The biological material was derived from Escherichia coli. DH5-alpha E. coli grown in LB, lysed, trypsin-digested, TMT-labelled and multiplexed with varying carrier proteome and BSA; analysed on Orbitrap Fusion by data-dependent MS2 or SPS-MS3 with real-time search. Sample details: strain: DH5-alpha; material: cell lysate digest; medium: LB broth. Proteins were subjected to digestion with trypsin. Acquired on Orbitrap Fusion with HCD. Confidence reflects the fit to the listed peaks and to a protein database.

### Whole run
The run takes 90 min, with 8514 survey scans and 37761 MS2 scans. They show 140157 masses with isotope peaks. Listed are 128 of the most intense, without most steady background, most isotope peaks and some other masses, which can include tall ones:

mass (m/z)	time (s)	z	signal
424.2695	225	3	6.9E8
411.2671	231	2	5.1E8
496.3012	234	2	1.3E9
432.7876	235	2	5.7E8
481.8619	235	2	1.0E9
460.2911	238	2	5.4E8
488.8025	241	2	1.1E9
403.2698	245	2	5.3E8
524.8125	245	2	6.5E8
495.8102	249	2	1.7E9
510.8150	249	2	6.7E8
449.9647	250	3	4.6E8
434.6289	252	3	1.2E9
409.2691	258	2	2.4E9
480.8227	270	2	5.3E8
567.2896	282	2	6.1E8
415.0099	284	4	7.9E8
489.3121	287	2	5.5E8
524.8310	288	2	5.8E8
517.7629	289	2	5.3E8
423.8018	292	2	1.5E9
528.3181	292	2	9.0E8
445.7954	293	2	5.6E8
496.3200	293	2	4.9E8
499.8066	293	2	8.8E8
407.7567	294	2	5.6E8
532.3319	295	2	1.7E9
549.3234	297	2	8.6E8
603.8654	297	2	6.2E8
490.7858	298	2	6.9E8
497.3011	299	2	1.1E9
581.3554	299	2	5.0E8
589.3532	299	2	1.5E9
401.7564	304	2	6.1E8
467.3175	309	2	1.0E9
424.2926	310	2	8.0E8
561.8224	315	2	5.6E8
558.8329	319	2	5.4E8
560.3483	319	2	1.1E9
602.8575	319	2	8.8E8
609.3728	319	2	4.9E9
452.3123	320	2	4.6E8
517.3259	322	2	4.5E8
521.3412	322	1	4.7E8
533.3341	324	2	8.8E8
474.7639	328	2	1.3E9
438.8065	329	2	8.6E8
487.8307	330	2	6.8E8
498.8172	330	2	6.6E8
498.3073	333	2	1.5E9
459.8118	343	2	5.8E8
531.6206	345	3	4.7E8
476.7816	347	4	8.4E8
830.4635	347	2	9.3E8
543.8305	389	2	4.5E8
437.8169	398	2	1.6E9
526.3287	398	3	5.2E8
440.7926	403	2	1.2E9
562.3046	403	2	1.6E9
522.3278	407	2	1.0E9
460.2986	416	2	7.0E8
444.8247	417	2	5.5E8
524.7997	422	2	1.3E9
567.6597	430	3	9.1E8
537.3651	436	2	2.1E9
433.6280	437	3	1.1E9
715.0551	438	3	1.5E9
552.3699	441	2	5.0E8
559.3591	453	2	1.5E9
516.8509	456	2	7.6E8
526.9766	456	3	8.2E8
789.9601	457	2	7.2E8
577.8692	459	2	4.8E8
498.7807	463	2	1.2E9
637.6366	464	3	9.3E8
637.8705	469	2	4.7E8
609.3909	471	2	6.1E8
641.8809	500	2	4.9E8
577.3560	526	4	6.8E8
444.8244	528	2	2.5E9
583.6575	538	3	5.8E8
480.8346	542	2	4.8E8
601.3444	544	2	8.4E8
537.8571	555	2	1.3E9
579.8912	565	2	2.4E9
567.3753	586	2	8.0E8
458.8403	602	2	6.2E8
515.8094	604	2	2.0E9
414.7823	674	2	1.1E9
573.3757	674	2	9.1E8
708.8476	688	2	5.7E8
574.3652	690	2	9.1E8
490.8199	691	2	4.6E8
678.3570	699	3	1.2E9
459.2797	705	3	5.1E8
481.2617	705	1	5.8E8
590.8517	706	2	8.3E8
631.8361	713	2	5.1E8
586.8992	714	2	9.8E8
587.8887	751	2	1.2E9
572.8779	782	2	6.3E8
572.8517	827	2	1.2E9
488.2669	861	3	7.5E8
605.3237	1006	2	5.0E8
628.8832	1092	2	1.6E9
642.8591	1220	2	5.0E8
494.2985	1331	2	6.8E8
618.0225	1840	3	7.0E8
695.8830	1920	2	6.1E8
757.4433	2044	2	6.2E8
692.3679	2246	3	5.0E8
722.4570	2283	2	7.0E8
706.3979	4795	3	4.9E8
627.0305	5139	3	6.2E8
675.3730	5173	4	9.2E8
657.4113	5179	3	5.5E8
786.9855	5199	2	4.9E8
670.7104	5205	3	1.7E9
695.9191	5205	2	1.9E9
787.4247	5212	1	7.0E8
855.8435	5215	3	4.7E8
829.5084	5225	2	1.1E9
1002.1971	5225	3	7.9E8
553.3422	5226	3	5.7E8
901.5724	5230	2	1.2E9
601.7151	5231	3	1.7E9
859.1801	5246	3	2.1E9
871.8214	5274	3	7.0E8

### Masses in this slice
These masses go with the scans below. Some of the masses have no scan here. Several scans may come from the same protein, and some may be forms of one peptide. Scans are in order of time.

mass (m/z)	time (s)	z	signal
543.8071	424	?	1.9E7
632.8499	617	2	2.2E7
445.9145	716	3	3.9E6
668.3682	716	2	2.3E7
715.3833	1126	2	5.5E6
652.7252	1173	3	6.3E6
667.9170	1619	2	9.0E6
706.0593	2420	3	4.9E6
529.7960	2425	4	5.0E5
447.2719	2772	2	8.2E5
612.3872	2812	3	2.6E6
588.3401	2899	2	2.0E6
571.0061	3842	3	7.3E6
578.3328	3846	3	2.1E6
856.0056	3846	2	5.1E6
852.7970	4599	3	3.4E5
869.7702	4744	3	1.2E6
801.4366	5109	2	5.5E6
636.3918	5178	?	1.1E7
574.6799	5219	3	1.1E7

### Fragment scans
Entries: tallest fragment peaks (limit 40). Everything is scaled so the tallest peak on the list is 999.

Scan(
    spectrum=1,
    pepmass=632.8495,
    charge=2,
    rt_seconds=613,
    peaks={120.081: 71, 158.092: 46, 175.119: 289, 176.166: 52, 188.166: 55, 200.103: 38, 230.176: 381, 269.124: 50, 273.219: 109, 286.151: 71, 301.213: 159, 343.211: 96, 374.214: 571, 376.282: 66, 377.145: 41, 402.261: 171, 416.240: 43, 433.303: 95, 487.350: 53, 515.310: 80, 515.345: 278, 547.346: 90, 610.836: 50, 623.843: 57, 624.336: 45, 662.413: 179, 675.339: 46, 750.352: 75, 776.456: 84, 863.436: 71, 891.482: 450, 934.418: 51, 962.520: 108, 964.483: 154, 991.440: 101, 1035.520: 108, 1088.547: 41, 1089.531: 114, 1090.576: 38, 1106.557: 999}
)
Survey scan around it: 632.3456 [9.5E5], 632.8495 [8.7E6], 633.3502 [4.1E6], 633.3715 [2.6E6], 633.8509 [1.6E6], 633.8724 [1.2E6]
Sequence: [TMT6plex]-ATLFNDAQR (very high, 99%)
Protein: Aminomethyltransferase (gcvT, P27248)
Annotation: F immonium (120.081), y1-NH3 (158.092), y1 (175.119), int AQ (200.103), y2-NH3 (286.151), y3 (374.214), int FND (377.145), b2 (402.261), a3 (487.350), b3 (515.345), precursor-H2O²⁺ (623.843), precursor-NH3²⁺ (624.336), b4 (662.413), y6 (750.352), b5 (776.456), y7 (863.436), b6 (891.482), b7 (962.520), y8 (964.483), b8 (1090.576)

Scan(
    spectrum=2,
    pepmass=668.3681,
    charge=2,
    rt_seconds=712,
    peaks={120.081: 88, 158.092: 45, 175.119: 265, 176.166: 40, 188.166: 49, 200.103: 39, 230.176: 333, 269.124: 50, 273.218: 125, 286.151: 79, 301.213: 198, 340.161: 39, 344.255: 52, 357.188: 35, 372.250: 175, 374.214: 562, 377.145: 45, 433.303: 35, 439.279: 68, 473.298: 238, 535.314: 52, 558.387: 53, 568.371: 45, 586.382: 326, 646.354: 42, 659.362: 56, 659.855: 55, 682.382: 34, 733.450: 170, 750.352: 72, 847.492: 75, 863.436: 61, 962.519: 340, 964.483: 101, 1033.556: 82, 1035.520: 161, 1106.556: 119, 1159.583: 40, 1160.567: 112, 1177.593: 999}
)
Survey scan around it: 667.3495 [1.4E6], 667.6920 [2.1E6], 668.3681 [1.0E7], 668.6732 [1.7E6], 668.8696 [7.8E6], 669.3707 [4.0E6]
Relative to scan 1, the neutral mass is about 71.04 Da heavier. Shared peaks include scan 1's y1, y3, y6, y7 and y8. Shifted by that mass: that scan's b2 to 473.298 (b3 here), b3 to 586.382 (b4 here), b4 to 733.450 (b5 here), b5 to 847.492 (b6 here), b6 to 962.519 (b7 here).
Sequence: [TMT6plex]-AATLFNDAQR (very high, 99%)
Protein: Aminomethyltransferase (gcvT, P27248)
Annotation: F immonium (120.081), y1-NH3 (158.092), y1 (175.119), int AQ (200.103), y2-NH3 (286.151), b1 (301.213), a2 (344.255), y3-NH3 (357.188), b2 (372.250), y3 (374.214), int FND (377.145), b3 (473.298), a4 (558.387), b4-H2O (568.371), b4 (586.382), precursor-H2O²⁺ (659.362), precursor-NH3²⁺ (659.855), b5 (733.450), y6 (750.352), b6 (847.492), y7 (863.436), b7 (962.519), y8 (964.483), b8 (1033.556), y9 (1035.520)

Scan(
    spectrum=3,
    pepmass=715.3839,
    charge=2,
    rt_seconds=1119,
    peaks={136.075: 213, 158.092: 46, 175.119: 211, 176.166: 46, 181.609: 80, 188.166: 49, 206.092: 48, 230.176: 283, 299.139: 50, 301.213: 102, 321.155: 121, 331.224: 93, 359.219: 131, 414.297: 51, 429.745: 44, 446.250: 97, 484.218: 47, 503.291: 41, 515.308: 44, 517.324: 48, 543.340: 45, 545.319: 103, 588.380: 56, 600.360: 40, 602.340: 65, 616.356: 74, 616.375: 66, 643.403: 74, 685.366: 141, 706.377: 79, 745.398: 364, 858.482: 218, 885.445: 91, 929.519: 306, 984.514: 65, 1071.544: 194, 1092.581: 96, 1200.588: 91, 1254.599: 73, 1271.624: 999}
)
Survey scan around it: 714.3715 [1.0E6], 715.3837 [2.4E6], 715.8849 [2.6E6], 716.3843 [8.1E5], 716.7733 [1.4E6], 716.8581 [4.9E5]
Sequence: [TMT6plex]-ESVAELAYYR (very high, 99%)
Protein: Oligoribonuclease (orn, Q8XDP0)
Annotation: Y immonium (136.075), y1-NH3 (158.092), y1 (175.119), y2-NH3 (321.155), a1 (331.224), b1 (359.219), b2 (446.250), y3-NH3 (484.218), a3 (517.324), b3 (545.319), b4 (616.356), y5 (685.366), precursor-H2O²⁺ (706.377), b5 (745.398), b6 (858.482), y7 (885.445), b7 (929.519), y8 (984.514), y9 (1071.544), b8 (1092.581)

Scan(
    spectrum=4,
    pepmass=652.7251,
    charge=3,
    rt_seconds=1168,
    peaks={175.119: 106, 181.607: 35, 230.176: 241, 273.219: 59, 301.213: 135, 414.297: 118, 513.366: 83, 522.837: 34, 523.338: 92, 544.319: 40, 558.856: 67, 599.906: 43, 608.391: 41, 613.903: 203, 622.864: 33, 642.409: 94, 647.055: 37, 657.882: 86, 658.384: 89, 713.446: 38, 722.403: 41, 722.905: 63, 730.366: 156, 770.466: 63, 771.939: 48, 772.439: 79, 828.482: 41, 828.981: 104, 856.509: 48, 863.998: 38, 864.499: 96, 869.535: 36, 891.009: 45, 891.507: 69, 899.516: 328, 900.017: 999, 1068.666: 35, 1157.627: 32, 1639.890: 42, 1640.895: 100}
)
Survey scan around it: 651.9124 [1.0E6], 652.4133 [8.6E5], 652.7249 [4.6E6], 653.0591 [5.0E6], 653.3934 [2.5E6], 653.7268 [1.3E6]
Sequence: [TMT6plex]-ALVEAGVK[TMT6plex]PC[Carbamidomethyl]GLGAR (very high, 99%)
Protein: Aminomethyltransferase (gcvT, P27248)
Annotation: y1 (175.119), a1 (273.219), b1 (301.213), b2 (414.297), b3 (513.366), y8²⁺ (544.319), b8²⁺ (613.903), b4 (642.409), precursor-NH3³⁺ (647.055), y11²⁺ (657.882), y11²⁺ 13C (658.384), b5 (713.446), y12²⁺ (722.403), y12²⁺ 13C (722.905), y7 (730.366), b6 (770.466), y13²⁺ (771.939), y13²⁺ 13C (772.439), y14²⁺ (828.482), b7 (869.535)

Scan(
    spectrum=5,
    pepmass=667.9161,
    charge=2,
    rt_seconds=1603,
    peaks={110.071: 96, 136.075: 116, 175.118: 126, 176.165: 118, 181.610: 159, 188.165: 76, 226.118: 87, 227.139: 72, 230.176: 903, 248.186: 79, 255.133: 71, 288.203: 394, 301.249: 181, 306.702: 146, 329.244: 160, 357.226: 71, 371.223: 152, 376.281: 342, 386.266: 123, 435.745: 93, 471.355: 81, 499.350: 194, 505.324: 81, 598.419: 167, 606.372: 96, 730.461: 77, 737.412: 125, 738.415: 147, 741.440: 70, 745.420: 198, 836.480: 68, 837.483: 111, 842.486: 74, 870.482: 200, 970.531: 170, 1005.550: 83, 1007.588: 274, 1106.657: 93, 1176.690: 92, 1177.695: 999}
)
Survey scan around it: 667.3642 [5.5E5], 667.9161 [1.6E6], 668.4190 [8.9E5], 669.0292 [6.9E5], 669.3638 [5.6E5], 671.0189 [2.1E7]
Sequence: [TMT6plex]-VGLVMTEK[TMT6plex] (very high, 99%)
Protein: Aminomethyltransferase (gcvT, P27248)
Annotation: a1 (301.249), b1 (329.244), y1 (376.281), b2 (386.266), a3 (471.355), b3 (499.350), y2 (505.324), b4 (598.419), y3 (606.372), y4 (737.412), y5 (836.480)

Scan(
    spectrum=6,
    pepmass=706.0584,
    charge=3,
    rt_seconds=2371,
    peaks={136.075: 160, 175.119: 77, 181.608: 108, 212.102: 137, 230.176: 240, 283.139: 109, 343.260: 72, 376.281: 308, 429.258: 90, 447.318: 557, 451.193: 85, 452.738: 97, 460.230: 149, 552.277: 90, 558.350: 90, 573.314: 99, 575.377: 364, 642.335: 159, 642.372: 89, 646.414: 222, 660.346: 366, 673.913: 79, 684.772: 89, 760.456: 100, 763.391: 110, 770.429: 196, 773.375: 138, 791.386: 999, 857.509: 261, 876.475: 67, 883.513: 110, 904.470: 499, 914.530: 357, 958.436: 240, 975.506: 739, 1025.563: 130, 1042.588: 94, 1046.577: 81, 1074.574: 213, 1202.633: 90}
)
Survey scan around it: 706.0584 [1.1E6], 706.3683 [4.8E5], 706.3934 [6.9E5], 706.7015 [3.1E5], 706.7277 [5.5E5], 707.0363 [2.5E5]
Sequence: [TMT6plex]-DDLSMIAVQGPNAQAK[TMT6plex] (very high, 99%)
Protein: Aminomethyltransferase (gcvT, P27248)
Annotation: int PN (212.102), int QGP (283.139), y1 (376.281), y6²⁺ (429.258), y2 (447.318), b2 (460.230), y3-NH3 (558.350), b3 (573.314), y3 (575.377), b4-H2O (642.335), y4 (646.414), b4 (660.346), y5 (760.456), a5 (763.391), b5-H2O (773.375), b5 (791.386), y6 (857.509), a6 (876.475), b6 (904.470), y7 (914.530), b7 (975.506), y8-NH3 (1025.563), y8 (1042.588), a8 (1046.577), b8 (1074.574), b9 (1202.633)

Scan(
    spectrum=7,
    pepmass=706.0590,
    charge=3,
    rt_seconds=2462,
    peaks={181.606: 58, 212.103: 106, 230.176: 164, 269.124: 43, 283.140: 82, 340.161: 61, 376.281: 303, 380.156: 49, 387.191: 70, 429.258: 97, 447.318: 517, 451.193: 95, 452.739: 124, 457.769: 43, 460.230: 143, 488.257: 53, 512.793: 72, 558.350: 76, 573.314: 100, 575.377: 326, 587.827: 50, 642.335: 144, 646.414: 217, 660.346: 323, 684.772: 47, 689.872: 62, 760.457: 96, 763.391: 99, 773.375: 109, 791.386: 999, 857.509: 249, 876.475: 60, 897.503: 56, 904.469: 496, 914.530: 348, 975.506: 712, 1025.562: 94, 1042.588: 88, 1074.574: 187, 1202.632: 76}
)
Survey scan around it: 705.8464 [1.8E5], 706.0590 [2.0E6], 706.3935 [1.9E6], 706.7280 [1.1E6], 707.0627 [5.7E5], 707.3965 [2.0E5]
Same precursor as scan 6, but 2 min later. Shared peaks include scan 6's y2, y3, y4, y5, y6, y6²⁺, y7 and y8.
Sequence: [TMT6plex]-DDLSMIAVQGPNAQAK[TMT6plex] (very high, 99%)
Protein: Aminomethyltransferase (gcvT, P27248)
Annotation: int PN (212.103), int GPN (269.124), int QGP (283.140), int GPNA (340.161), y1 (376.281), y6²⁺ (429.258), y2 (447.318), y7²⁺ (457.769), b2 (460.230), y3-NH3 (558.350), b3 (573.314), y3 (575.377), b4-H2O (642.335), y4 (646.414), b4 (660.346), y5 (760.457), a5 (763.391), b5-H2O (773.375), b5 (791.386), y6 (857.509), a6 (876.475), y7-NH3 (897.503), b6 (904.469), y7 (914.530), b7 (975.506), y8-NH3 (1025.562), y8 (1042.588), b8 (1074.574), b9 (1202.632)

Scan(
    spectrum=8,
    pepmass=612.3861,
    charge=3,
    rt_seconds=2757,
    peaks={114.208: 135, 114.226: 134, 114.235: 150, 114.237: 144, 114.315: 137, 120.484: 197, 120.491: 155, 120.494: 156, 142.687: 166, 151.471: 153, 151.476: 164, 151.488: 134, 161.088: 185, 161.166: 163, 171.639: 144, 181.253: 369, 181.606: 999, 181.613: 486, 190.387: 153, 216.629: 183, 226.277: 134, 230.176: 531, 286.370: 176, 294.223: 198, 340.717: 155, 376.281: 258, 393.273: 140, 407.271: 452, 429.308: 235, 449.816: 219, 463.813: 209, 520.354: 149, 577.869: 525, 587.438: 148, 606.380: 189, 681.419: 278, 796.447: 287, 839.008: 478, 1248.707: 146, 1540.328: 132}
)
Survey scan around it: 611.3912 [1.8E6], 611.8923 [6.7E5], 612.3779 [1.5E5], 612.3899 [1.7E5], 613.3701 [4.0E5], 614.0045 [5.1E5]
Sequence: [TMT6plex]-K[TMT6plex]PEILDGFTK[TMT6plex] (very high, 99%)
Protein: Oligoribonuclease (orn, Q8XDP0)
Annotation: b1²⁺ (294.223), y1 (376.281), b3²⁺ (407.271), b4²⁺ (463.813), b5²⁺ (520.354), b6²⁺ (577.869), b1 (587.438), b7²⁺ (606.380), y4 (681.419), y5 (796.447), y9 (1248.707)

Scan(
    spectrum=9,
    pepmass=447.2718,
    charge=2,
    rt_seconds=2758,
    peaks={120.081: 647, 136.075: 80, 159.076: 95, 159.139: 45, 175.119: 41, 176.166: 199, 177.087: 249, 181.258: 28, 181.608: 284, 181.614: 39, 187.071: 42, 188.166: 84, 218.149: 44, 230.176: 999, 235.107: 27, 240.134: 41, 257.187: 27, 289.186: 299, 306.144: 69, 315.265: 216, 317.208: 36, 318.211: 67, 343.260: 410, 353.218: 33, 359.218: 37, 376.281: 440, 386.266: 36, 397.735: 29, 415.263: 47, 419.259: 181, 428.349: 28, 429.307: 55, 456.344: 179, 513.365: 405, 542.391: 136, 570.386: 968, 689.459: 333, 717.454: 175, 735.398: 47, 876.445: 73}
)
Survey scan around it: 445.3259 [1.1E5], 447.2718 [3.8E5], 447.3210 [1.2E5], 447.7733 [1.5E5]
Sequence: unidentified

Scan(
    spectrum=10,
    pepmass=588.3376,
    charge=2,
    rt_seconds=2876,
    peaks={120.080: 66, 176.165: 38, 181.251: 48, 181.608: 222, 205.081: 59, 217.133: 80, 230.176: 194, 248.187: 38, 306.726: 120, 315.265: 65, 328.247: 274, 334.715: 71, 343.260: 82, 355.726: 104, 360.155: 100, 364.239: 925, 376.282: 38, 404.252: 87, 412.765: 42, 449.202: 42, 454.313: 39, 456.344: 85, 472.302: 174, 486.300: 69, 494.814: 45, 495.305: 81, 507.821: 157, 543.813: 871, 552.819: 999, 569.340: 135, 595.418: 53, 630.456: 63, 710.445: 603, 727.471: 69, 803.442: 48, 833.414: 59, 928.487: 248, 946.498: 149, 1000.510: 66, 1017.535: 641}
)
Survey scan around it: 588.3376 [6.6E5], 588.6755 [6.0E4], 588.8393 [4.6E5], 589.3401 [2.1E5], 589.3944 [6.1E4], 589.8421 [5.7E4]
Sequence: [TMT6plex]-ILRDPFDA (very high, 98%)
Protein: Adenylosuccinate synthetase (purA, P0A7D6)
Annotation: F immonium (120.080), y2 (205.081), a1 (315.265), b1 (343.260), b4-NH3²⁺ (355.726), int DPF (360.155), b4²⁺ (364.239), b5-NH3²⁺ (404.252), b5²⁺ (412.765), y4 (449.202), b2 (456.344), b6²⁺ (486.300), b7²⁺ (543.813), b3-NH3 (595.418), b4-NH3 (710.445), b4 (727.471), y7 (833.414)

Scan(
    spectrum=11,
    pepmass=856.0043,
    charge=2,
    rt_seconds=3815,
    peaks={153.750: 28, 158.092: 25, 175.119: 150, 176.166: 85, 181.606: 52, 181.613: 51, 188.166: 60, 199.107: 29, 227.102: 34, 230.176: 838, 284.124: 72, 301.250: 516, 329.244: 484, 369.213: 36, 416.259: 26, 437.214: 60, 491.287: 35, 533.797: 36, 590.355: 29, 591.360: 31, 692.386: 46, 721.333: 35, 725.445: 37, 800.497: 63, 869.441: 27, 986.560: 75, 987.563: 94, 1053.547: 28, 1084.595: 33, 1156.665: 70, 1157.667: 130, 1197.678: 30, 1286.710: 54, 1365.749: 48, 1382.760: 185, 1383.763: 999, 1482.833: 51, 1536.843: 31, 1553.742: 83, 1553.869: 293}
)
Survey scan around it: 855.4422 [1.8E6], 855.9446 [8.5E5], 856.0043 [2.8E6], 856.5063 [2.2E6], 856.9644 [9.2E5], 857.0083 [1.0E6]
Sequence: [TMT6plex]-VPEGIGETAIVQIR (high, 90%)
Protein: Aminomethyltransferase (gcvT, P27248)
Annotation: y1-NH3 (158.092), y1 (175.119), int PEG (284.124), y3 (416.259), b5 (725.445), y7 (800.497), y9 (986.560), y11 (1156.665), y13 (1382.760)

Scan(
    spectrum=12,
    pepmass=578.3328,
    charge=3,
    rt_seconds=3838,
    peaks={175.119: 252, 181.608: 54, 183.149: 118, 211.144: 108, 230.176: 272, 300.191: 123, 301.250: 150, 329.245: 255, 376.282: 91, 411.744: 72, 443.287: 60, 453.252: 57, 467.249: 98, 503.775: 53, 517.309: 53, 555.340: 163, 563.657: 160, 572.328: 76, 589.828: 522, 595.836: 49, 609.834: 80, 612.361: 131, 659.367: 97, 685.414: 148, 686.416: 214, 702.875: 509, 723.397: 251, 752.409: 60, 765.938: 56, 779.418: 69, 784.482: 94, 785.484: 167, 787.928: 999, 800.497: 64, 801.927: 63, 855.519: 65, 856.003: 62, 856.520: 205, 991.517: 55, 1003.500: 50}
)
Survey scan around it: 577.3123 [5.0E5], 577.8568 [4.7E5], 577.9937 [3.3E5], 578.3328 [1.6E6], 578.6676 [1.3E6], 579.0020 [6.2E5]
Sequence: [TMT6plex]-VPEGIGETAIVQIR with a sodium ion in place of a proton (+21.982 Da) (unlocalised) (low, 40%)
Protein: Aminomethyltransferase (gcvT, P27248), if the peptide is right
Annotation: y1 (175.119), precursor-H2O³⁺ (572.328), y11²⁺ (589.828), b4 (612.361), y13²⁺ (702.875), y7 (800.497), y9-NH3 (991.517)

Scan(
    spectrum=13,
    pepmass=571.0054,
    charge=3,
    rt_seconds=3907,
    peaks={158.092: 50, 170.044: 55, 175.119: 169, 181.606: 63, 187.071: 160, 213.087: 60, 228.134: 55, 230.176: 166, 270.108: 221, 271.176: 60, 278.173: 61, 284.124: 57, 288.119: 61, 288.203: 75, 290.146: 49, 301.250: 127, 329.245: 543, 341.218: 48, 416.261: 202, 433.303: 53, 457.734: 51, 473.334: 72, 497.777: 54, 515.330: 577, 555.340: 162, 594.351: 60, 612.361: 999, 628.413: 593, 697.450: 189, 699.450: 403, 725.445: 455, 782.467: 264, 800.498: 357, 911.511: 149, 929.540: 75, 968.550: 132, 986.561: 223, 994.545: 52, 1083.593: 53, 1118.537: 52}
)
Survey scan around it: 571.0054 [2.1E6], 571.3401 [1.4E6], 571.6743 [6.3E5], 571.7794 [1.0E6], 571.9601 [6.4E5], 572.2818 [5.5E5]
The same neutral mass as scan 11, at another charge, but 2 min later. Recurring here: that scan's b5, y1, y3, y7 and y9.
Sequence: [TMT6plex]-VPEGIGETAIVQIR (very high, 99%)
Protein: Aminomethyltransferase (gcvT, P27248)
Annotation: y1-NH3 (158.092), y1 (175.119), int EG (187.071), int VQ (228.134), int GET-H2O (270.108), y2-NH3 (271.176), int PEG (284.124), int GET (288.119), y2 (288.203), int IVQ (341.218), y3 (416.261), y4 (515.330), b4 (612.361), y5 (628.413), y6 (699.450), b5 (725.445), b6 (782.467), y7 (800.498), b7 (911.511), y8 (929.540), y9-H2O (968.550), y9 (986.561), b8-H2O (994.545), b9 (1083.593)

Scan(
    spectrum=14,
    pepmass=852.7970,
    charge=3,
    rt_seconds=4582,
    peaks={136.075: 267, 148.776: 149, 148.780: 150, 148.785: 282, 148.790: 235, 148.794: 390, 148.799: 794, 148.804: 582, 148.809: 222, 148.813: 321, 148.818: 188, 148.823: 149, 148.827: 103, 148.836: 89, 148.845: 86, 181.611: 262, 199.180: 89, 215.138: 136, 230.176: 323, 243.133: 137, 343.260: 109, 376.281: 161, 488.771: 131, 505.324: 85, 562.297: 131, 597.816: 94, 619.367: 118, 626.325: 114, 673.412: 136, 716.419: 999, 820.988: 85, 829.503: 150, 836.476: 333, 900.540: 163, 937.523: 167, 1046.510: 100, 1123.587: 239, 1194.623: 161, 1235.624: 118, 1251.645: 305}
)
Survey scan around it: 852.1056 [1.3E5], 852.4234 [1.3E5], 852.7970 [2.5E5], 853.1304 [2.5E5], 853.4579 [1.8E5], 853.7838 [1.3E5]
Sequence: [TMT6plex]-IATTGYTGEAGYEIALPNEK[TMT6plex] (very high, 99%)
Protein: Aminomethyltransferase (gcvT, P27248)
Annotation: Y immonium (136.075), b1 (343.260), y1 (376.281), y2 (505.324), y3 (619.367), b5 (673.412), y4 (716.419), y5 (829.503), b6 (836.476), y6 (900.540), b7 (937.523), b9 (1123.587), b10 (1194.623), b11 (1251.645)

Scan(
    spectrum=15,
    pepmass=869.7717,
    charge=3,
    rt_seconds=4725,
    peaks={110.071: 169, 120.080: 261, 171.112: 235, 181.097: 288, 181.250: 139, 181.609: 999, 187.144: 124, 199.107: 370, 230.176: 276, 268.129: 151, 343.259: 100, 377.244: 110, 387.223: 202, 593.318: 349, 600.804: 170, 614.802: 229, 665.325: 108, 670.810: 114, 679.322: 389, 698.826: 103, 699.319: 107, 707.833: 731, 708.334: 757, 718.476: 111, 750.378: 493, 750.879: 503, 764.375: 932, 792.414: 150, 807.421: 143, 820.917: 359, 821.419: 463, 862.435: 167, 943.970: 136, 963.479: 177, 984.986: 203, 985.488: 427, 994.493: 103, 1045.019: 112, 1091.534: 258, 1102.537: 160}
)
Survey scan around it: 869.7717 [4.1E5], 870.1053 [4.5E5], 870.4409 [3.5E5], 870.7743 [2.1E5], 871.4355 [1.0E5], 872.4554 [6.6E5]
Sequence: [TMT6plex]-FTDAQGNQHEGIITSGTFSPTLG (very high, 99%)
Protein: Aminomethyltransferase (gcvT, P27248)
Annotation: H immonium (110.071), F immonium (120.080), y2-H2O (171.112), int PT-H2O (181.097), int PT (199.107), b1 (377.244), y4 (387.223), b3 (593.318), b9²⁺ (614.802), b10-NH3²⁺ (670.810), b10²⁺ (679.322), b11-H2O²⁺ (698.826), b11-NH3²⁺ (699.319), b11²⁺ (707.833), b11²⁺ 13C (708.334), b12²⁺ (764.375), b5 (792.414), b13²⁺ (820.917), b13²⁺ 13C (821.419), b14-H2O²⁺ (862.435), b7 (963.479), b17-H2O²⁺ (984.986), b17-NH3²⁺ (985.488), b8 (1091.534), b19-NH3²⁺ (1102.537)

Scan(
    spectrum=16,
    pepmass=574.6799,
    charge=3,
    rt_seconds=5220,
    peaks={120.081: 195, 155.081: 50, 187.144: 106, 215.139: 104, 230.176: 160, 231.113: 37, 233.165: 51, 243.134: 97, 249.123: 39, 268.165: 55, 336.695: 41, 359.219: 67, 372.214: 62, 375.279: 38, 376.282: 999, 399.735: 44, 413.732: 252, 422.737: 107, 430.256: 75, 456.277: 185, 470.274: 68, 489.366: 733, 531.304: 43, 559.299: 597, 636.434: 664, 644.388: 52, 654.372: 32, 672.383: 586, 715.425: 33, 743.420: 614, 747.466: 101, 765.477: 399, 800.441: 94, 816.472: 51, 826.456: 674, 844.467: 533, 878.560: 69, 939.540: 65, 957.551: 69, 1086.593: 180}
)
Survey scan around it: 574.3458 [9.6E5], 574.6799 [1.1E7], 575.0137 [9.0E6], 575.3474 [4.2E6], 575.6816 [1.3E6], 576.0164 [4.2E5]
Sequence: [TMT6plex]-EAELATLEFLK[TMT6plex] (very high, 99%)
Protein: Oligoribonuclease (orn, Q8XDP0)
Annotation: F immonium (120.081), int TL-CO (187.144), int TL (215.139), int EL (243.134), b1 (359.219), y1 (376.282), b2 (430.256), y2 (489.366), a3 (531.304), b3 (559.299), y3 (636.434), a4 (644.388), b4-H2O (654.372), b4 (672.383), a5 (715.425), b5 (743.420), y4-H2O (747.466), y4 (765.477), a6 (816.472), b6-H2O (826.456), b6 (844.467), y5 (878.560), b7-H2O (939.540), b7 (957.551), b8 (1086.593)

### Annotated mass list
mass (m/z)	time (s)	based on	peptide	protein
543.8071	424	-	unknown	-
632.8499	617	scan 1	[TMT6plex]-ATLFNDAQR	gcvT
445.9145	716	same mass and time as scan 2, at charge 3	[TMT6plex]-AATLFNDAQR	gcvT
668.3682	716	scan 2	[TMT6plex]-AATLFNDAQR	gcvT
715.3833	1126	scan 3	[TMT6plex]-ESVAELAYYR	orn
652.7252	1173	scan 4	[TMT6plex]-ALVEAGVK[TMT6plex]PC[Carbamidomethyl]GLGAR	gcvT
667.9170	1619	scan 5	[TMT6plex]-VGLVMTEK[TMT6plex]	gcvT
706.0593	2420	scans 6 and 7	[TMT6plex]-DDLSMIAVQGPNAQAK[TMT6plex]	gcvT
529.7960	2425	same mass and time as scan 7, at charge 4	[TMT6plex]-DDLSMIAVQGPNAQAK[TMT6plex]	gcvT
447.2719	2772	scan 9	unknown	-
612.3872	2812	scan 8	[TMT6plex]-K[TMT6plex]PEILDGFTK[TMT6plex]	orn
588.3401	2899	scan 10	[TMT6plex]-ILRDPFDA	purA
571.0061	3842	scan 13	[TMT6plex]-VPEGIGETAIVQIR	gcvT
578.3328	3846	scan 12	[TMT6plex]-VPEGIGETAIVQIR and a sodium ion in place of a proton (+21.982 Da), position not fixed by the fragments (only a guess)	gcvT, if the peptide is right
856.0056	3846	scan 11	[TMT6plex]-VPEGIGETAIVQIR	gcvT
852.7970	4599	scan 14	[TMT6plex]-IATTGYTGEAGYEIALPNEK[TMT6plex]	gcvT
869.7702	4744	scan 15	[TMT6plex]-FTDAQGNQHEGIITSGTFSPTLG	gcvT
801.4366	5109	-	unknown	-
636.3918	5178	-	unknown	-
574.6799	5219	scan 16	[TMT6plex]-EAELATLEFLK[TMT6plex]	orn

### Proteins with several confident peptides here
- Scans 1, 2, 4, 5, 6, 7, 11, 13, 14 and 15: 8 peptides of Aminomethyltransferase (gcvT, P27248). These scans cover residues 140-165, 184-203, 210-224, 282-289, 300-322 and 330-343 of its 364 residues. Scan 12 may belong here too.
- Scans 3, 8 and 16: 3 peptides of Oligoribonuclease (orn, Q8XDP0). These scans cover residues 84-94, 145-154 and 166-175 of its 181 residues.